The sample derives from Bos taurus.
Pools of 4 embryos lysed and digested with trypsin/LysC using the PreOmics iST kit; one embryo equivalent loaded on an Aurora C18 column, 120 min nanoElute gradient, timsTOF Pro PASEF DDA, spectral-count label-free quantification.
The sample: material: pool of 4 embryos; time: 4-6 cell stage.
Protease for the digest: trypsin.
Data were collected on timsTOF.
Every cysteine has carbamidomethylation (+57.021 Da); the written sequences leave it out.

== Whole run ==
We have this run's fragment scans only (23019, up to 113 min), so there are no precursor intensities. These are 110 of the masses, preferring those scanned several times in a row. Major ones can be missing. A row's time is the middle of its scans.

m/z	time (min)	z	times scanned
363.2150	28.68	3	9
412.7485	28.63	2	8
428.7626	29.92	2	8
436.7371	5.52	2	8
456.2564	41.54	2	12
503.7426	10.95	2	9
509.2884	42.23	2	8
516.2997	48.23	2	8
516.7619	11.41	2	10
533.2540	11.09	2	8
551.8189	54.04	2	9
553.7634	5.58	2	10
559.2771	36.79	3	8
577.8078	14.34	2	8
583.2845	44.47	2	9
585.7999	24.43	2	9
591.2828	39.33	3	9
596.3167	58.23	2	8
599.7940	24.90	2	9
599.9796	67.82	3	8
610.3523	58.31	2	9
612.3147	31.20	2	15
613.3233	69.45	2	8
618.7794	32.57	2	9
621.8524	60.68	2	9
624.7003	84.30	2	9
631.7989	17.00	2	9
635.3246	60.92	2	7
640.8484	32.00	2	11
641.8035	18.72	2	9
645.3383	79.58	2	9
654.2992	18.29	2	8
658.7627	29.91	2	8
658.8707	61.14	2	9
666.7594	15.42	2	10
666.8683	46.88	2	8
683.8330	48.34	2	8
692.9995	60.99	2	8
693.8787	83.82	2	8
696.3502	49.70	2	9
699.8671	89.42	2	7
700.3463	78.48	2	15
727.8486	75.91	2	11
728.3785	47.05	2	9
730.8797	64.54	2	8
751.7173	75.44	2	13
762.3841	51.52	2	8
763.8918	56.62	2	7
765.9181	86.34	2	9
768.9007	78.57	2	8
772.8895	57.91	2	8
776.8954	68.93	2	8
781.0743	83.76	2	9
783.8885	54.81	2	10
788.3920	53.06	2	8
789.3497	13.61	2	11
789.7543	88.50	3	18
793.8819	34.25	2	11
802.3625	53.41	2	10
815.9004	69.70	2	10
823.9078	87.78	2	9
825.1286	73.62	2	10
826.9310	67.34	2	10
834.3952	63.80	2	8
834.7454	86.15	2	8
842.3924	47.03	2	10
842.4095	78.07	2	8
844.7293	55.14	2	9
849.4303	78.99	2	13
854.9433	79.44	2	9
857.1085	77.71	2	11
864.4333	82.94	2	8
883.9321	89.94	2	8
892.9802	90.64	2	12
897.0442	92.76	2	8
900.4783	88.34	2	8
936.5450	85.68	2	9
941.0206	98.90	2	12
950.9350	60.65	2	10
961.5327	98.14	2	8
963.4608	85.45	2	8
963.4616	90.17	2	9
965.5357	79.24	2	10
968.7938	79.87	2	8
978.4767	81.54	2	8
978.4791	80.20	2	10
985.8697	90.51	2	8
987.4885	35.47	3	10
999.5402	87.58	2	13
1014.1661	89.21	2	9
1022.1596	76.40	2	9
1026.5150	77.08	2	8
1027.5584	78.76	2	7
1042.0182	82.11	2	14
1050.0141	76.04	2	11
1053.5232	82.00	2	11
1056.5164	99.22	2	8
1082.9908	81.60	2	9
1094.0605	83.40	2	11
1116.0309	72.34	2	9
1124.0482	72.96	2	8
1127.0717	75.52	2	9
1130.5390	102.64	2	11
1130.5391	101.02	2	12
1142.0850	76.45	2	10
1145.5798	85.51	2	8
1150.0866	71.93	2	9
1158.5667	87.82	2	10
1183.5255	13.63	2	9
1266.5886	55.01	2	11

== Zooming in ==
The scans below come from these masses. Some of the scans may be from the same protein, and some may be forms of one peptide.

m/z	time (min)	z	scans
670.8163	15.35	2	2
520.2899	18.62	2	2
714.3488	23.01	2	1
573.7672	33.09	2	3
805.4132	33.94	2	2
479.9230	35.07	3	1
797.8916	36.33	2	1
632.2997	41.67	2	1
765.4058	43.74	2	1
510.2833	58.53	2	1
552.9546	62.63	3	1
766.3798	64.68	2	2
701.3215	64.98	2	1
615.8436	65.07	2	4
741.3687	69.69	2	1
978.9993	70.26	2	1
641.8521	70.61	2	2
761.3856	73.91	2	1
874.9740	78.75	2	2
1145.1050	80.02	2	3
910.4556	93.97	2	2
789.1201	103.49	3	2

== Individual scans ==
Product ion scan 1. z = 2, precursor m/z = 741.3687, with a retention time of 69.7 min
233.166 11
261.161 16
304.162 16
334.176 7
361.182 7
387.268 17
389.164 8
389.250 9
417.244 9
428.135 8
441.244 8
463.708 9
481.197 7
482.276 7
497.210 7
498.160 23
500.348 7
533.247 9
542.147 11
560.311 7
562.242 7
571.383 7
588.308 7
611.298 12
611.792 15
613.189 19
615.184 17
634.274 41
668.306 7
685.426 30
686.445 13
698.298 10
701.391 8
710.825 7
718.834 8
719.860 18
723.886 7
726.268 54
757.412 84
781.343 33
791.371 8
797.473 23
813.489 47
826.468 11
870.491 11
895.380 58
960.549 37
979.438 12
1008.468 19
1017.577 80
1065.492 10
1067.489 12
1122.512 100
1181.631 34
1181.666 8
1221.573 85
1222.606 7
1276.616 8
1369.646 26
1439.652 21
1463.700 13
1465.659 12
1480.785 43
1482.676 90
Marked peaks: y10 at 1122.512, y11 at 1221.573, y7 at 895.380, y5 at 634.274, y6 at 781.343, y8 at 1008.468, y2 at 304.162, b2 at 261.161, y11^2 at 611.298, a2 at 233.166, y9 at 1065.492, b4 at 417.244, y9^2 at 533.247, a4 at 389.250, b7 at 701.391, int. FVGG at 361.182
Putative peptide: LFVGGLNFNTDER - 0.99
Protein: RNA binding motif protein 3 (RBM3, F6RBQ9)

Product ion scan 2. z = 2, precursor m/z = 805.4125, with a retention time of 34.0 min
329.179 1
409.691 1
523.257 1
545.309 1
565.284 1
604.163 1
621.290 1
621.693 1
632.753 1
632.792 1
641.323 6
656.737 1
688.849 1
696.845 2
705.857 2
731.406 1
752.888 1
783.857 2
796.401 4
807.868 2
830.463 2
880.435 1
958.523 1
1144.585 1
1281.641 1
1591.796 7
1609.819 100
Marked peaks: parent at 1609.819, y11^2 at 641.323, parent-18^2 at 796.401, y7 at 830.463, y12-17^2 at 696.845, b3 at 329.179, y8 at 958.523, b5 at 523.257, y11 at 1281.641, y13-18^2 at 752.888, y10 at 1144.585
Putative peptide: SLQHGEQVNEILSR - 0.90
Protein: DnaJ heat shock protein family (Hsp40) member C13 (DNAJC13, A0AAA9SZH0)

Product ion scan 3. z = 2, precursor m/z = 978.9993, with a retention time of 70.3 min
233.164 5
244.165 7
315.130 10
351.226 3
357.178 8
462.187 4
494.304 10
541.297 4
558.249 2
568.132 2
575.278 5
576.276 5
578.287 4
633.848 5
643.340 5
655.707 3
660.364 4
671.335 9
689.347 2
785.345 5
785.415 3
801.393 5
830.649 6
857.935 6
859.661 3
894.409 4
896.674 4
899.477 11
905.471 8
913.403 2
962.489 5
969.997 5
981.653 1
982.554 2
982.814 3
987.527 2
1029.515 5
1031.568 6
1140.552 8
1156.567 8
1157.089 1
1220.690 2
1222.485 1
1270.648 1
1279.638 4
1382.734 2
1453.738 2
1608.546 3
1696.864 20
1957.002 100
Marked peaks: parent at 1957.002, y14 at 1696.864, y7 at 899.477, int. ANE at 315.130, y4 at 494.304, b6-17 at 671.335, y15^2 at 905.471, y9 at 1156.567, y2 at 244.165, parent-18^2 at 969.997, a2 at 233.164, b5 at 575.278, y6 at 785.415, y11 at 1382.734, b5-17 at 558.249
Putative peptide: FLANEILQENYQHLPK - 0.99
Protein: Wee1-like protein kinase (WEE2, A0AAA9TMY2)

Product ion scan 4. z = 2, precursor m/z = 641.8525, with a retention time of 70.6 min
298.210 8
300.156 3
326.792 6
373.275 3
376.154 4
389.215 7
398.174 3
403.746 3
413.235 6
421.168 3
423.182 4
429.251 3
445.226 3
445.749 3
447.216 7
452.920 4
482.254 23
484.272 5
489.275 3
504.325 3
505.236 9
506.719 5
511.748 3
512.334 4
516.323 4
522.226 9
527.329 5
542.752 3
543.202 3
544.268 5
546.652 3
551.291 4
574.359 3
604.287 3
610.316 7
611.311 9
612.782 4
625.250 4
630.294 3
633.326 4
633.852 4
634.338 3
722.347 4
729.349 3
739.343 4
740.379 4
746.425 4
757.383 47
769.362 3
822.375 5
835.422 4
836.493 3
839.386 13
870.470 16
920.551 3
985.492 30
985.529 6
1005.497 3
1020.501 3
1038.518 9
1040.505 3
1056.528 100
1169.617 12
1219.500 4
Marked peaks: y9 at 1056.528, y6 at 757.383, y8 at 985.492, y4 at 482.254, y7 at 870.470, y10 at 1169.617, y9-18 at 1038.518, b3 at 298.210, y5 at 610.316, int. IFQ at 389.215, b4 at 413.235, int. IAD at 300.156
Putative peptide: IIADIFQYTAK - 0.99
Protein: Methylmalonyl-CoA mutase, mitochondrial (MMUT, Q9GK13)

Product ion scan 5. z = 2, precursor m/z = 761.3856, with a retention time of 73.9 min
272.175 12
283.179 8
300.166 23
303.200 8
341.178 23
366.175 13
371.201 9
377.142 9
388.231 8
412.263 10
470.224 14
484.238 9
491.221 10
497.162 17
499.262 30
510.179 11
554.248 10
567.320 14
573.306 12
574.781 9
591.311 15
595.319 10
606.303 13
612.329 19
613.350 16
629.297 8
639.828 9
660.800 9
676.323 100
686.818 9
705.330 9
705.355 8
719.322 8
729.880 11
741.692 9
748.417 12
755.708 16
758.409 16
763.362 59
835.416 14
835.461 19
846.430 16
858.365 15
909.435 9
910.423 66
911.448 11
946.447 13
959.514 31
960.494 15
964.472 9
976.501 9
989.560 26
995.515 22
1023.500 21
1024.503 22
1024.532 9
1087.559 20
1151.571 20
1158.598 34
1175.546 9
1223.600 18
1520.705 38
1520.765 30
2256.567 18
Marked peaks: y6 at 676.323, y8 at 910.423, y7 at 763.362, y11-64 at 1158.598, b4 at 499.262, int. SPGV at 341.178, b2 at 300.166, y9 isotope at 1024.503, y9 at 1023.500, y10-64 at 1087.559, y10 at 1151.571, y6-64 at 612.329, b7 at 846.430, a2 at 272.175, b5-17 at 595.319, b3 at 371.201
Putative peptide: LWAQLFSPGVEM[Oxidation]K - 0.99
Protein: Uncharacterized protein KIAA2013 homolog (Q2KHV9)

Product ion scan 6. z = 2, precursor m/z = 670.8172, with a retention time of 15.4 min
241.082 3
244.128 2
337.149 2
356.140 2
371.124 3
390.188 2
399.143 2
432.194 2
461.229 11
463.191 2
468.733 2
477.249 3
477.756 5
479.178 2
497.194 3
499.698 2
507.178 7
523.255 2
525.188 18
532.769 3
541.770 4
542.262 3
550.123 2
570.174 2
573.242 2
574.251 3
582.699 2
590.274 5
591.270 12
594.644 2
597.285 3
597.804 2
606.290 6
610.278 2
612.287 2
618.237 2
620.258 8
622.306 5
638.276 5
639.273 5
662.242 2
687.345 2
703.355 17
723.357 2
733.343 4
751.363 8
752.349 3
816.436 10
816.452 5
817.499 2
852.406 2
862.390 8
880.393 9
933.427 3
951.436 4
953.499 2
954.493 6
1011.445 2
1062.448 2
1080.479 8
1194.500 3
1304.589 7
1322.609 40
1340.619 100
Marked peaks: parent at 1340.619, b4 at 525.188, y6 at 703.355, y4 at 461.229, b7 at 880.393, b5-18 at 620.258, b9 at 1080.479, b7-18 at 862.390, b6 at 751.363, b4-18 at 507.178, y10^2 at 606.290, y7 at 816.452, y5 at 590.274, b5 at 638.276, b8 at 951.436, y9^2 at 541.770, b6-18 at 733.343, a4 at 497.194, b8-18 at 933.427, y9-18^2 at 532.769, b2-18 at 241.082, b10 at 1194.500, y10-18^2 at 597.285, y8^2 at 477.249, y8 at 953.499, a7 at 852.406, a6 at 723.357, y5-17 at 573.242, b9-18 at 1062.448, y2-17 at 244.128, y3 at 390.188, y8-17^2 at 468.733, a5 at 610.278
Putative peptide: EEEHILEAENK - 0.99
Protein: B-cell receptor-associated protein 29 (BCAP29, Q32KL9)

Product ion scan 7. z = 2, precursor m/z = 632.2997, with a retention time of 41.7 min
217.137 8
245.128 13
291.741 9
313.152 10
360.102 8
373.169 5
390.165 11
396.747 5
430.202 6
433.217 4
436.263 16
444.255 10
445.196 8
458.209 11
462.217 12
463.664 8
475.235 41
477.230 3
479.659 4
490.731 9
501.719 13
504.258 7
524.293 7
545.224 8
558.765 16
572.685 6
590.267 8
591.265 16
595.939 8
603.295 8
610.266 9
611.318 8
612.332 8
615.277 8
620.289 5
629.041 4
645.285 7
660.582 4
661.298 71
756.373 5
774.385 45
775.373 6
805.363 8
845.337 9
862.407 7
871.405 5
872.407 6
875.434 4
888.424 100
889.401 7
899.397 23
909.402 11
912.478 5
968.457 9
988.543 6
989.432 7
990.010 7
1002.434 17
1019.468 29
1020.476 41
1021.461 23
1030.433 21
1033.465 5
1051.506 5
Marked peaks: y7 at 888.424, y5 at 661.298, y6 at 774.385, y3 at 475.235, y8 at 1019.468, y8-17 at 1002.434, y8-17^2 at 501.719, b2 at 245.128, y3-17 at 458.209, b5 at 603.295, y4 at 590.267, a2 at 217.137, y6-18 at 756.373, y7-17 at 871.405
Putative peptide: MIMNLADYHR - 0.99
Protein: KH domain containing 3 like, subcortical maternal complex member (KHDC3L, E1BPE9)

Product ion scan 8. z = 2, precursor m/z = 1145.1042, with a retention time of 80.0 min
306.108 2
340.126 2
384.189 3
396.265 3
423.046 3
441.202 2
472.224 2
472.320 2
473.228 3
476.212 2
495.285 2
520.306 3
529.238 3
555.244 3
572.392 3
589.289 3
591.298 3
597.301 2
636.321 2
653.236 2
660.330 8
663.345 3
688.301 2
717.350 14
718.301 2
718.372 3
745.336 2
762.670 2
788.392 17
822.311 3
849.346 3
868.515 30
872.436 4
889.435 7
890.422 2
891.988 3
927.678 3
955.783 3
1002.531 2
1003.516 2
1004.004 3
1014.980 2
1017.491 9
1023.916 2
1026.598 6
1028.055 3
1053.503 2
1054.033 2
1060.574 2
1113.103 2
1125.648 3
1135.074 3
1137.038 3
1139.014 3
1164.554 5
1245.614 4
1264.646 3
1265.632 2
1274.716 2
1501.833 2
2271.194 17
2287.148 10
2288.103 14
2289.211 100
Marked peaks: parent at 2289.211, y8 at 868.515, b9 at 788.392, b8 at 717.350, b12 at 1017.491, b7 at 660.330, b10 at 889.435, y10 at 1026.598, b13 at 1164.554, b14-18 at 1245.614, b6 at 589.289, y11 at 1125.648, y4 at 472.320, parent-64^2 at 1113.103, int. GM[Oxidation]T at 306.108, y15 at 1501.833, y21^2 at 1003.516
Putative peptide: AVIGM[Oxidation]TAGATGAFVGTPAEVALIR - 0.90
Protein: Mitochondrial 2-oxoglutarate/malate carrier protein (SLC25A11, P22292)

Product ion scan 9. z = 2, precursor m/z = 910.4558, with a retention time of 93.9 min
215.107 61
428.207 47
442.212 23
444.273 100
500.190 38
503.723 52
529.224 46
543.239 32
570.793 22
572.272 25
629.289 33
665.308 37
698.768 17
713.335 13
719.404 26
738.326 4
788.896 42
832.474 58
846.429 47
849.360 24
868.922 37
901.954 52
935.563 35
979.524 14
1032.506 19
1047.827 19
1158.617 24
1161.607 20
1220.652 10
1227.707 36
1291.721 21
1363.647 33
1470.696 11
Marked peaks: y4 at 444.273, y7 at 832.474, parent-17^2 at 901.954, b5 at 529.224, y11-64 at 1227.707, y6 at 719.404, y11 at 1291.721, y8 at 979.524, b7 at 713.335, y10 at 1220.652
Putative peptide: DVADQALQM[Oxidation]LFQPLSK - 0.90
Protein: PAT1 homolog 2 (PATL2, A0AAA9TDV4)

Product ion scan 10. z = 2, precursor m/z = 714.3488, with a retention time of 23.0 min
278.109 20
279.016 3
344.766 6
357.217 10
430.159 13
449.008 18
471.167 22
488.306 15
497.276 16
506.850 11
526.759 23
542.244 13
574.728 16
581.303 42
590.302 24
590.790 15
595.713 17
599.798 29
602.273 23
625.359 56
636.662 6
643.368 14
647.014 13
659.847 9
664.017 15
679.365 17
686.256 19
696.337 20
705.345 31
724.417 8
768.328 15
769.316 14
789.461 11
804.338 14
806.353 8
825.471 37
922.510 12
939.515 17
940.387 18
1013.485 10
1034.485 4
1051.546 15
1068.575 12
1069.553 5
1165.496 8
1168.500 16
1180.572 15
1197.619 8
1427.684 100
Marked peaks: parent at 1427.684, y5 at 625.359, y7 at 825.471, parent-18^2 at 705.345, y10-18^2 at 590.302, b4-18 at 471.167, b6-18 at 686.256, b8 at 940.387, y8 at 939.515, y4 at 488.306, y10-17 at 1180.572, y9-17 at 1051.546, y10-17^2 at 590.790, y8-17 at 922.510, y9 at 1068.575, y3-18 at 357.217, b10-17 at 1165.496, y10 at 1197.619, y6 at 724.417
Putative peptide: ETEENTVHIEVK - 0.99
Protein: Eukaryotic translation initiation factor 5B (EIF5B, A0AAA9TJ63)

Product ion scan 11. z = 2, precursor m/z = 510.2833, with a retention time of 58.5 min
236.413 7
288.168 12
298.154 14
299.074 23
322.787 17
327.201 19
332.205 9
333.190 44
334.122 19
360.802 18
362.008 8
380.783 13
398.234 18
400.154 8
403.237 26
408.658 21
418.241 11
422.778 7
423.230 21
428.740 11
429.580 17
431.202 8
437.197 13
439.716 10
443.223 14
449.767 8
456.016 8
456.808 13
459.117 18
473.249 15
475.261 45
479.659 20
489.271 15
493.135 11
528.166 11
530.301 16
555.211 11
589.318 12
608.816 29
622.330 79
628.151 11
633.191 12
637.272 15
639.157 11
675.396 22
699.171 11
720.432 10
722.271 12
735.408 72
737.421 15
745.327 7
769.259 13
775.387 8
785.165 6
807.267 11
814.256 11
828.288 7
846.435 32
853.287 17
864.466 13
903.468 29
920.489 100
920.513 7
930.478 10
Marked peaks: y8 at 920.489, y5 at 622.330, y6 at 735.408, y4 at 475.261, y2 at 333.190, y7-17 at 846.435, y8-17 at 903.468, b4 at 398.234
Putative peptide: VGQLFAAWK - 0.98
Protein: Hyaluronan and proteoglycan link protein 3 (HAPLN3, A5PK97)

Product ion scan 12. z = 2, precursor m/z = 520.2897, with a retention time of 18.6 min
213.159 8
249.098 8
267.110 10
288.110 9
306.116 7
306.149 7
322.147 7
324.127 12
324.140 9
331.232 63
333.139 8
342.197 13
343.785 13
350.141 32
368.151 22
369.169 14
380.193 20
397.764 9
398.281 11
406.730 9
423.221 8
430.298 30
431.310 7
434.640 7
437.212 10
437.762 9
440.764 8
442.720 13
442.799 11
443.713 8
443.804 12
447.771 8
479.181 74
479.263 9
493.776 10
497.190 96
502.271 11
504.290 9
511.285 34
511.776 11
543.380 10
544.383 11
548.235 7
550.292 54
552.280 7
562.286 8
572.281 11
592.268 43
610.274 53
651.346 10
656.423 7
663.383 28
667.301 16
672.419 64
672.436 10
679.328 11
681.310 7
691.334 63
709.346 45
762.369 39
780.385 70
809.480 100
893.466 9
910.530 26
Marked peaks: y7 at 809.480, b4 at 497.190, b4-18 at 479.181, b7 at 780.385, b6-18 at 691.334, y3 at 331.232, b5 at 610.274, b6 at 709.346, b5-18 at 592.268, b7-18 at 762.369, parent-18^2 at 511.285, b3-18 at 350.141, y4 at 430.298, y8 at 910.530, b3 at 368.151, int. EIV at 342.197, parent-17^2 at 511.776, y5 at 543.380, y6 at 672.436, b8 at 893.466, b4^2 at 249.098, int. IV at 213.159
Putative peptide: ETHEIVALK - 0.98
Protein: Cyclin-dependent kinase 5 (CDK5, Q02399)

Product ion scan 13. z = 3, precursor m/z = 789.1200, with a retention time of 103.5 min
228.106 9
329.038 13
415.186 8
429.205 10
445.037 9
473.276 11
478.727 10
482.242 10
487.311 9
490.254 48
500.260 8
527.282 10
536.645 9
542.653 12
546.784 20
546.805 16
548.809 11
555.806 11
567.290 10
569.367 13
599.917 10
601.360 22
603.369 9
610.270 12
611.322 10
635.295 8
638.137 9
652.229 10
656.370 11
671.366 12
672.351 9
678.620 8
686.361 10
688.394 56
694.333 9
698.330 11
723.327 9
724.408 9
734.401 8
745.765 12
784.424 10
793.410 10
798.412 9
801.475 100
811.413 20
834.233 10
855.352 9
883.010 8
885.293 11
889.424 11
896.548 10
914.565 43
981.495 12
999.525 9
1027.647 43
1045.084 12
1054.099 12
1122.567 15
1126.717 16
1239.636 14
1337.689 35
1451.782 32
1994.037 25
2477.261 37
Marked peaks: y7 at 801.475, y6 at 688.394, y8 at 914.565, y9 at 1027.647, b14 at 1451.782, y5 at 601.360, b8 at 811.413, y10 at 1126.717, b12 at 1239.636, y6-17 at 671.366, b7 at 698.330, b8-18 at 793.410, y8-18 at 896.548, int. LSNN at 429.205
Putative peptide: IPEDVSGLVSLEVLILSNNLLK - 0.90
Protein: Leucine-rich repeat protein SHOC-2 (SHOC2, A6QLV3)

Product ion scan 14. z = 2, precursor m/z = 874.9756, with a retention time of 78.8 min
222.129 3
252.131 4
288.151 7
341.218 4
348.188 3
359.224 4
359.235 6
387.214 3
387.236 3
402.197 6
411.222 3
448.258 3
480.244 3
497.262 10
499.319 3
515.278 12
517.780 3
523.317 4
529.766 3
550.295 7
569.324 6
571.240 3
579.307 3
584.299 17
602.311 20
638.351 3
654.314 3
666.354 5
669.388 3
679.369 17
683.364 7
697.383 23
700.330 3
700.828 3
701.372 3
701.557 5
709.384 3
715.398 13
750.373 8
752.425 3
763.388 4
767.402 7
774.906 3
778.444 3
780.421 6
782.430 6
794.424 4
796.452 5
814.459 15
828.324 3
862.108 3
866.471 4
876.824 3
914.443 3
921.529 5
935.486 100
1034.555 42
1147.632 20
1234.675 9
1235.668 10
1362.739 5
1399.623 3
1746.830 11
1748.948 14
Marked peaks: -
Putative peptide: no confident match

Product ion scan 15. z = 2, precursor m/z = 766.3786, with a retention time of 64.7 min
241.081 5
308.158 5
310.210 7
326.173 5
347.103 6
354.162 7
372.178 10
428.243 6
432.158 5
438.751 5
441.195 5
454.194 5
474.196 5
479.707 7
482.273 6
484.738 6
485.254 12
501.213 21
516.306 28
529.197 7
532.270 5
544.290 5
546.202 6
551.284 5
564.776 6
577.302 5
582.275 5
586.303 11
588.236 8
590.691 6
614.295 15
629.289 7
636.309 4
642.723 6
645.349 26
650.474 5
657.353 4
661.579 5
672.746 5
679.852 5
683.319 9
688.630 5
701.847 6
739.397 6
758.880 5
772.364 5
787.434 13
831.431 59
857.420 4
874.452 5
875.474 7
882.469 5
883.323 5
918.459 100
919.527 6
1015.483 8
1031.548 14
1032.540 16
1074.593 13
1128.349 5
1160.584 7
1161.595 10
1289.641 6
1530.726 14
Marked peaks: y8 at 918.459, y7 at 831.431, y5 at 516.306, y6 at 645.349, b4 at 501.213, b5 at 614.295, y9 at 1031.548, int. LEEL at 485.254, a5 at 586.303, b3 at 372.178, b6-18 at 683.319, b3-18 at 354.162, y10 at 1160.584, y12^2 at 701.847, y11 at 1289.641, y4-17 at 428.243, int. SWEA at 474.196, y11-18^2 at 636.309
Putative peptide: ELEELSWEAQGIK - 0.99
Protein: Eukaryotic translation initiation factor 5B (EIF5B, A0AAA9TJ63)

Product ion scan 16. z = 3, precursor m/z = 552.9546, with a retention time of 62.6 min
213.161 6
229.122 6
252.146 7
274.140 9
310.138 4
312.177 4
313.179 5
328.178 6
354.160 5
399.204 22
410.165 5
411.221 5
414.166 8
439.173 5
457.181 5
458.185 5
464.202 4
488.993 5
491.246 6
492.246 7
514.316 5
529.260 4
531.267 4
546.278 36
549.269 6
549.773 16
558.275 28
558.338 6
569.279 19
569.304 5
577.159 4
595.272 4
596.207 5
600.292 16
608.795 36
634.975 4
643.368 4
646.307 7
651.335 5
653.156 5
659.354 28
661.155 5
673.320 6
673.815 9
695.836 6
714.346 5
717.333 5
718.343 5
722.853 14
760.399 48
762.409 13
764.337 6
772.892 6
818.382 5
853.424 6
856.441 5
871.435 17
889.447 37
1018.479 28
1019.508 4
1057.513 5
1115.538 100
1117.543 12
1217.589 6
Marked peaks: y9 at 1115.538, y6 at 760.399, y7 at 889.447, y10^2 at 608.795, y4 at 546.278, y8 at 1018.479, y5 at 659.354, y9^2 at 558.275, y3 at 399.204, y7-18 at 871.435, y10-17^2 at 600.292, y9-17^2 at 549.773, y12^2 at 722.853, b2 at 213.161, int. ETLF at 491.246, y11^2 at 673.320, y9-18^2 at 549.269, y12-17^2 at 714.346, y2 at 312.177, y4-17 at 529.260
Putative peptide: LVVETPEETLFSHR - 0.99
Protein: Hyaluronan and proteoglycan link protein 3 (HAPLN3, A5PK97)

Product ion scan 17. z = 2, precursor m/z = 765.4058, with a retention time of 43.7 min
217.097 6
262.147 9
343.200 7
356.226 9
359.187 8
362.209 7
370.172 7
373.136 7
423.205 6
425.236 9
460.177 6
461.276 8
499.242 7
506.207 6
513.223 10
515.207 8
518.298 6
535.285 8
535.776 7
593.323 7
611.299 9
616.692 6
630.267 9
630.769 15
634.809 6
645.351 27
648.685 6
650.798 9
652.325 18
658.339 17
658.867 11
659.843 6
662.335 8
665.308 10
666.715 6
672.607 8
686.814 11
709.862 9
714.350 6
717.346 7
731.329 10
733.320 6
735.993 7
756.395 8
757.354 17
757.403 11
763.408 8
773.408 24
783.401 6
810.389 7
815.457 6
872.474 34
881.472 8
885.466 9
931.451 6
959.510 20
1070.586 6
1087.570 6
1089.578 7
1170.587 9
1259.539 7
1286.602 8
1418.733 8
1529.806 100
Marked peaks: parent at 1529.806, y8 at 872.474, y6 at 645.351, y7 at 773.408, y9 at 959.510, y12^2 at 652.325, b6 at 658.339, b7 at 757.403, b4-18 at 425.236, b8 at 885.466, parent-18^2 at 756.395, y10-18^2 at 535.285, y12-17 at 1286.602, y10-17^2 at 535.776, y3-18 at 343.200, y10 at 1087.570
Putative peptide: LISEQSVQGNLVDK - 0.90
Protein: Telomere-associated protein RIF1 (RIF1, E1BCK1)

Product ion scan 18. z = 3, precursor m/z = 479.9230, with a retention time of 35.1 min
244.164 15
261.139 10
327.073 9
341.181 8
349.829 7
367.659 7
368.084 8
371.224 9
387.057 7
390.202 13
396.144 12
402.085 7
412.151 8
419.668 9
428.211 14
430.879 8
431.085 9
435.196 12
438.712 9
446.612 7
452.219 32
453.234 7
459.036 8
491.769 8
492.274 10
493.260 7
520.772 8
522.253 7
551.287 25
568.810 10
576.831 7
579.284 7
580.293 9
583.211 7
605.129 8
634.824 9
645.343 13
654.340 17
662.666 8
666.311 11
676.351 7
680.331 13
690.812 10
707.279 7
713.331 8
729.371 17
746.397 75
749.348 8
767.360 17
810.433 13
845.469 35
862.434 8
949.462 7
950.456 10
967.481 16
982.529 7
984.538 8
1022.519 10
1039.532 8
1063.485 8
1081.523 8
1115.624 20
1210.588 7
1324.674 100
Marked peaks: y13 at 1324.674, y7 at 746.397, y8 at 845.469, y13-17^2 at 654.340, y7-17 at 729.371, y2 at 244.164, y4-17 at 428.211, y10-17 at 1022.519, b9-18 at 862.434, y3-17 at 341.181, y9^2 at 491.769, y9 at 982.529
Putative peptide: IGDLGHVTSISNPK - 0.90
Protein: Wee1-like protein kinase (WEE2, A0AAA9TMY2)

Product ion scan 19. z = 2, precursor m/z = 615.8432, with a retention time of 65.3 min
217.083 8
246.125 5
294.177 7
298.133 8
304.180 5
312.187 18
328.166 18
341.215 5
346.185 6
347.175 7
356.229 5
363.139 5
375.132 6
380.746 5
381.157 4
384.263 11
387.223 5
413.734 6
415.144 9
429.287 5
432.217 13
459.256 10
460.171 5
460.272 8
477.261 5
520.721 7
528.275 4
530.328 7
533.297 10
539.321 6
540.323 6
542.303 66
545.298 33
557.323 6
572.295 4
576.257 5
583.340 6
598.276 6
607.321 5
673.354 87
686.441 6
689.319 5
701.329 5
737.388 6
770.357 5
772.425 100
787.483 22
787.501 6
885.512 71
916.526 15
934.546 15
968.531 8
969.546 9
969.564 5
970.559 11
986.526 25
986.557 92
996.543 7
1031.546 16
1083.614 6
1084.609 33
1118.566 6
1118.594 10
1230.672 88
Marked peaks: y6 at 772.425, y8 at 986.557, parent at 1230.672, y5 at 673.354, y7 at 885.512, y9^2 at 542.303, y4 at 545.298, int. PTL at 312.187, b3-18 at 328.166, y3 at 432.217, y9-18^2 at 533.297, b4 at 459.256, y8-17 at 969.546, y8-18 at 968.531, int. PTL-18 at 294.177, y9 at 1083.614, b5-18 at 540.323, parent-17^2 at 607.321, int. LVQ at 341.215, y4-17 at 528.275
Putative peptide: FPTLVQLEQR - 0.99
Protein: KH domain containing 3 like, subcortical maternal complex member (KHDC3L, E1BPE9)

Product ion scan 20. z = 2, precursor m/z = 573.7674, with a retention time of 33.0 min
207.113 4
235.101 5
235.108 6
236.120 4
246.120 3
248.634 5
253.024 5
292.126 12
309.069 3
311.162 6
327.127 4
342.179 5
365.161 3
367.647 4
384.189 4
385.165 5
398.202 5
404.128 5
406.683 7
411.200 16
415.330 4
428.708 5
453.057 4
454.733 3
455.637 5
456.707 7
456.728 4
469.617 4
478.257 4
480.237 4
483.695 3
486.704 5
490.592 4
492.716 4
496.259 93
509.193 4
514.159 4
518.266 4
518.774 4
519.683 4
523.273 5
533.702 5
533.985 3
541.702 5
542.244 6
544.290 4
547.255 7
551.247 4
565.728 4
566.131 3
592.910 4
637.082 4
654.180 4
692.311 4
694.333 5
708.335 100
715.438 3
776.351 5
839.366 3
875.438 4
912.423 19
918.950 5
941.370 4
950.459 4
Marked peaks: y6 at 708.335, y4 at 496.259, y8 at 912.423, b3 at 292.126, b2 at 235.108, b9^2 at 486.704, a2 at 207.113
Putative peptide: SFGFPDPHSR - 0.90
Protein: Hyaluronan and proteoglycan link protein 3 (HAPLN3, A5PK97)

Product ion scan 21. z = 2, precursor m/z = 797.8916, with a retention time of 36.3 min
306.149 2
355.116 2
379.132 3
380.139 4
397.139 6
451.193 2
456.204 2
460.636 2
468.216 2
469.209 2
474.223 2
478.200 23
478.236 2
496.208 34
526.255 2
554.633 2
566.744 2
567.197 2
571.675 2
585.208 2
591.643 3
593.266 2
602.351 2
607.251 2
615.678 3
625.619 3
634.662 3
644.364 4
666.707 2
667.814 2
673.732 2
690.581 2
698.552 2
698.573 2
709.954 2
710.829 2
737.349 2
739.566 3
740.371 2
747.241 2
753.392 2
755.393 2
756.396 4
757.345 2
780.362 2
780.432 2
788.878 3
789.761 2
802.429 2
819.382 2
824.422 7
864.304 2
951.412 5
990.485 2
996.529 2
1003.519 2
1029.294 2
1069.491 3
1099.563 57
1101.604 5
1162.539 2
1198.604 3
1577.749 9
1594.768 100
Marked peaks: parent at 1594.768, y11 at 1099.563, b5 at 496.208, b5-18 at 478.200, b4 at 397.139, b10 at 951.412, y6 at 644.364, parent-18^2 at 788.878, b4-18 at 379.132, int. PGVSD at 456.204, b15^2 at 710.829, a5 at 468.216, y15^2 at 740.371
Putative peptide: DGHSVPGVSDTPTGLR - 0.90
Protein: Wee1-like protein kinase (WEE2, A0AAA9TMY2)

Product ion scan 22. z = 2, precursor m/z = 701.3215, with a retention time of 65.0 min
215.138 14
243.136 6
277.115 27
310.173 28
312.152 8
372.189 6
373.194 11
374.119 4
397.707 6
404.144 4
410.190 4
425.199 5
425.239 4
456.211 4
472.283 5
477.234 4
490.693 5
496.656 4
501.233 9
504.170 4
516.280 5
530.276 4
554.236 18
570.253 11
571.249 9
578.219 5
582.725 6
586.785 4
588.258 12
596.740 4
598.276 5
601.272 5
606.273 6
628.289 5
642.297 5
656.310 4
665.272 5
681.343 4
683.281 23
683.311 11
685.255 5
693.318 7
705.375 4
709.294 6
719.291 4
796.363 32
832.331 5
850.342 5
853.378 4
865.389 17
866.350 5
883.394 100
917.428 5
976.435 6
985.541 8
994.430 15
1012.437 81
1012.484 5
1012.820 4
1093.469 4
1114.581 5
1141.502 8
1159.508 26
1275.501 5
Marked peaks: y7 at 883.394, y8 at 1012.437, y6 at 796.363, y2 at 310.173, int. FE at 277.115, y9 at 1159.508, y5 at 683.281, y4 at 554.236, y7-18 at 865.389, y8-18 at 994.430, a2 at 215.138, b5-18 at 588.258, y9-18^2 at 571.249, b4-18 at 501.233, y9-18 at 1141.502, b3-18 at 372.189, b5 at 606.273, y5-18 at 665.272, y10-17^2 at 628.289, y3 at 425.199
Putative peptide: ELFESLEEDYK - 0.99
Protein: SKA complex subunit 1 (SKA1, Q0V7M7)

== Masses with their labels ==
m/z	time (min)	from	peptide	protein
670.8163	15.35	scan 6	EEEHILEAENK	BCAP29
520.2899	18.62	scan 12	ETHEIVALK	CDK5
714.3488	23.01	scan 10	ETEENTVHIEVK	EIF5B
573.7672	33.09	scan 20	SFGFPDPHSR	HAPLN3
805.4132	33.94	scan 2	SLQHGEQVNEILSR	DNAJC13
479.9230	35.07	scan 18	IGDLGHVTSISNPK	WEE2
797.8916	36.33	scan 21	DGHSVPGVSDTPTGLR	WEE2
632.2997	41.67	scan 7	MIMNLADYHR	KHDC3L
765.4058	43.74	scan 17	LISEQSVQGNLVDK	RIF1
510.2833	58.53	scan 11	VGQLFAAWK	HAPLN3
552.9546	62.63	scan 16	LVVETPEETLFSHR	HAPLN3
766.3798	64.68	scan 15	ELEELSWEAQGIK	EIF5B
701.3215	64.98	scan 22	ELFESLEEDYK	SKA1
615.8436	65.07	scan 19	FPTLVQLEQR	KHDC3L
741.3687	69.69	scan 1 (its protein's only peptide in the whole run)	LFVGGLNFNTDER	RBM3 (rests on one peptide)
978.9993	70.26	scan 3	FLANEILQENYQHLPK	WEE2
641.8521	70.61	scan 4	IIADIFQYTAK	MMUT
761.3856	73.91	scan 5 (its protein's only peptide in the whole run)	LWAQLFSPGVEM[Oxidation]K	Uncharacterized protein KIAA2013 homolog (Q2KHV9) (rests on one peptide)
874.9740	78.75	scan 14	unlabelled	-
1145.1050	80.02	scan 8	AVIGM[Oxidation]TAGATGAFVGTPAEVALIR	SLC25A11
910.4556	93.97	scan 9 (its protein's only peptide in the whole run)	DVADQALQM[Oxidation]LFQPLSK	PATL2 (rests on one peptide)
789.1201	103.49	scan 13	IPEDVSGLVSLEVLILSNNLLK	SHOC2

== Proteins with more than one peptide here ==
- Scans 3, 18 and 21: 3 peptides of Wee1-like protein kinase (WEE2, A0AAA9TMY2). These scans cover residues 381-394, 402-417 and 528-543 of its 566 residues.
- Scans 7 and 19: 2 peptides of KH domain containing 3 like, subcortical maternal complex member (KHDC3L, E1BPE9). These scans cover residues 105-114 and 200-209 of its 372 residues.
- Scans 10 and 15: 2 peptides of Eukaryotic translation initiation factor 5B (EIF5B, A0AAA9TJ63). These scans cover residues 61-73 and 516-527 of its 1219 residues.
- Scans 11, 16 and 20: 3 peptides of Hyaluronan and proteoglycan link protein 3 (HAPLN3, A5PK97). These scans cover residues 49-62, 296-304 and 341-350 of its 360 residues.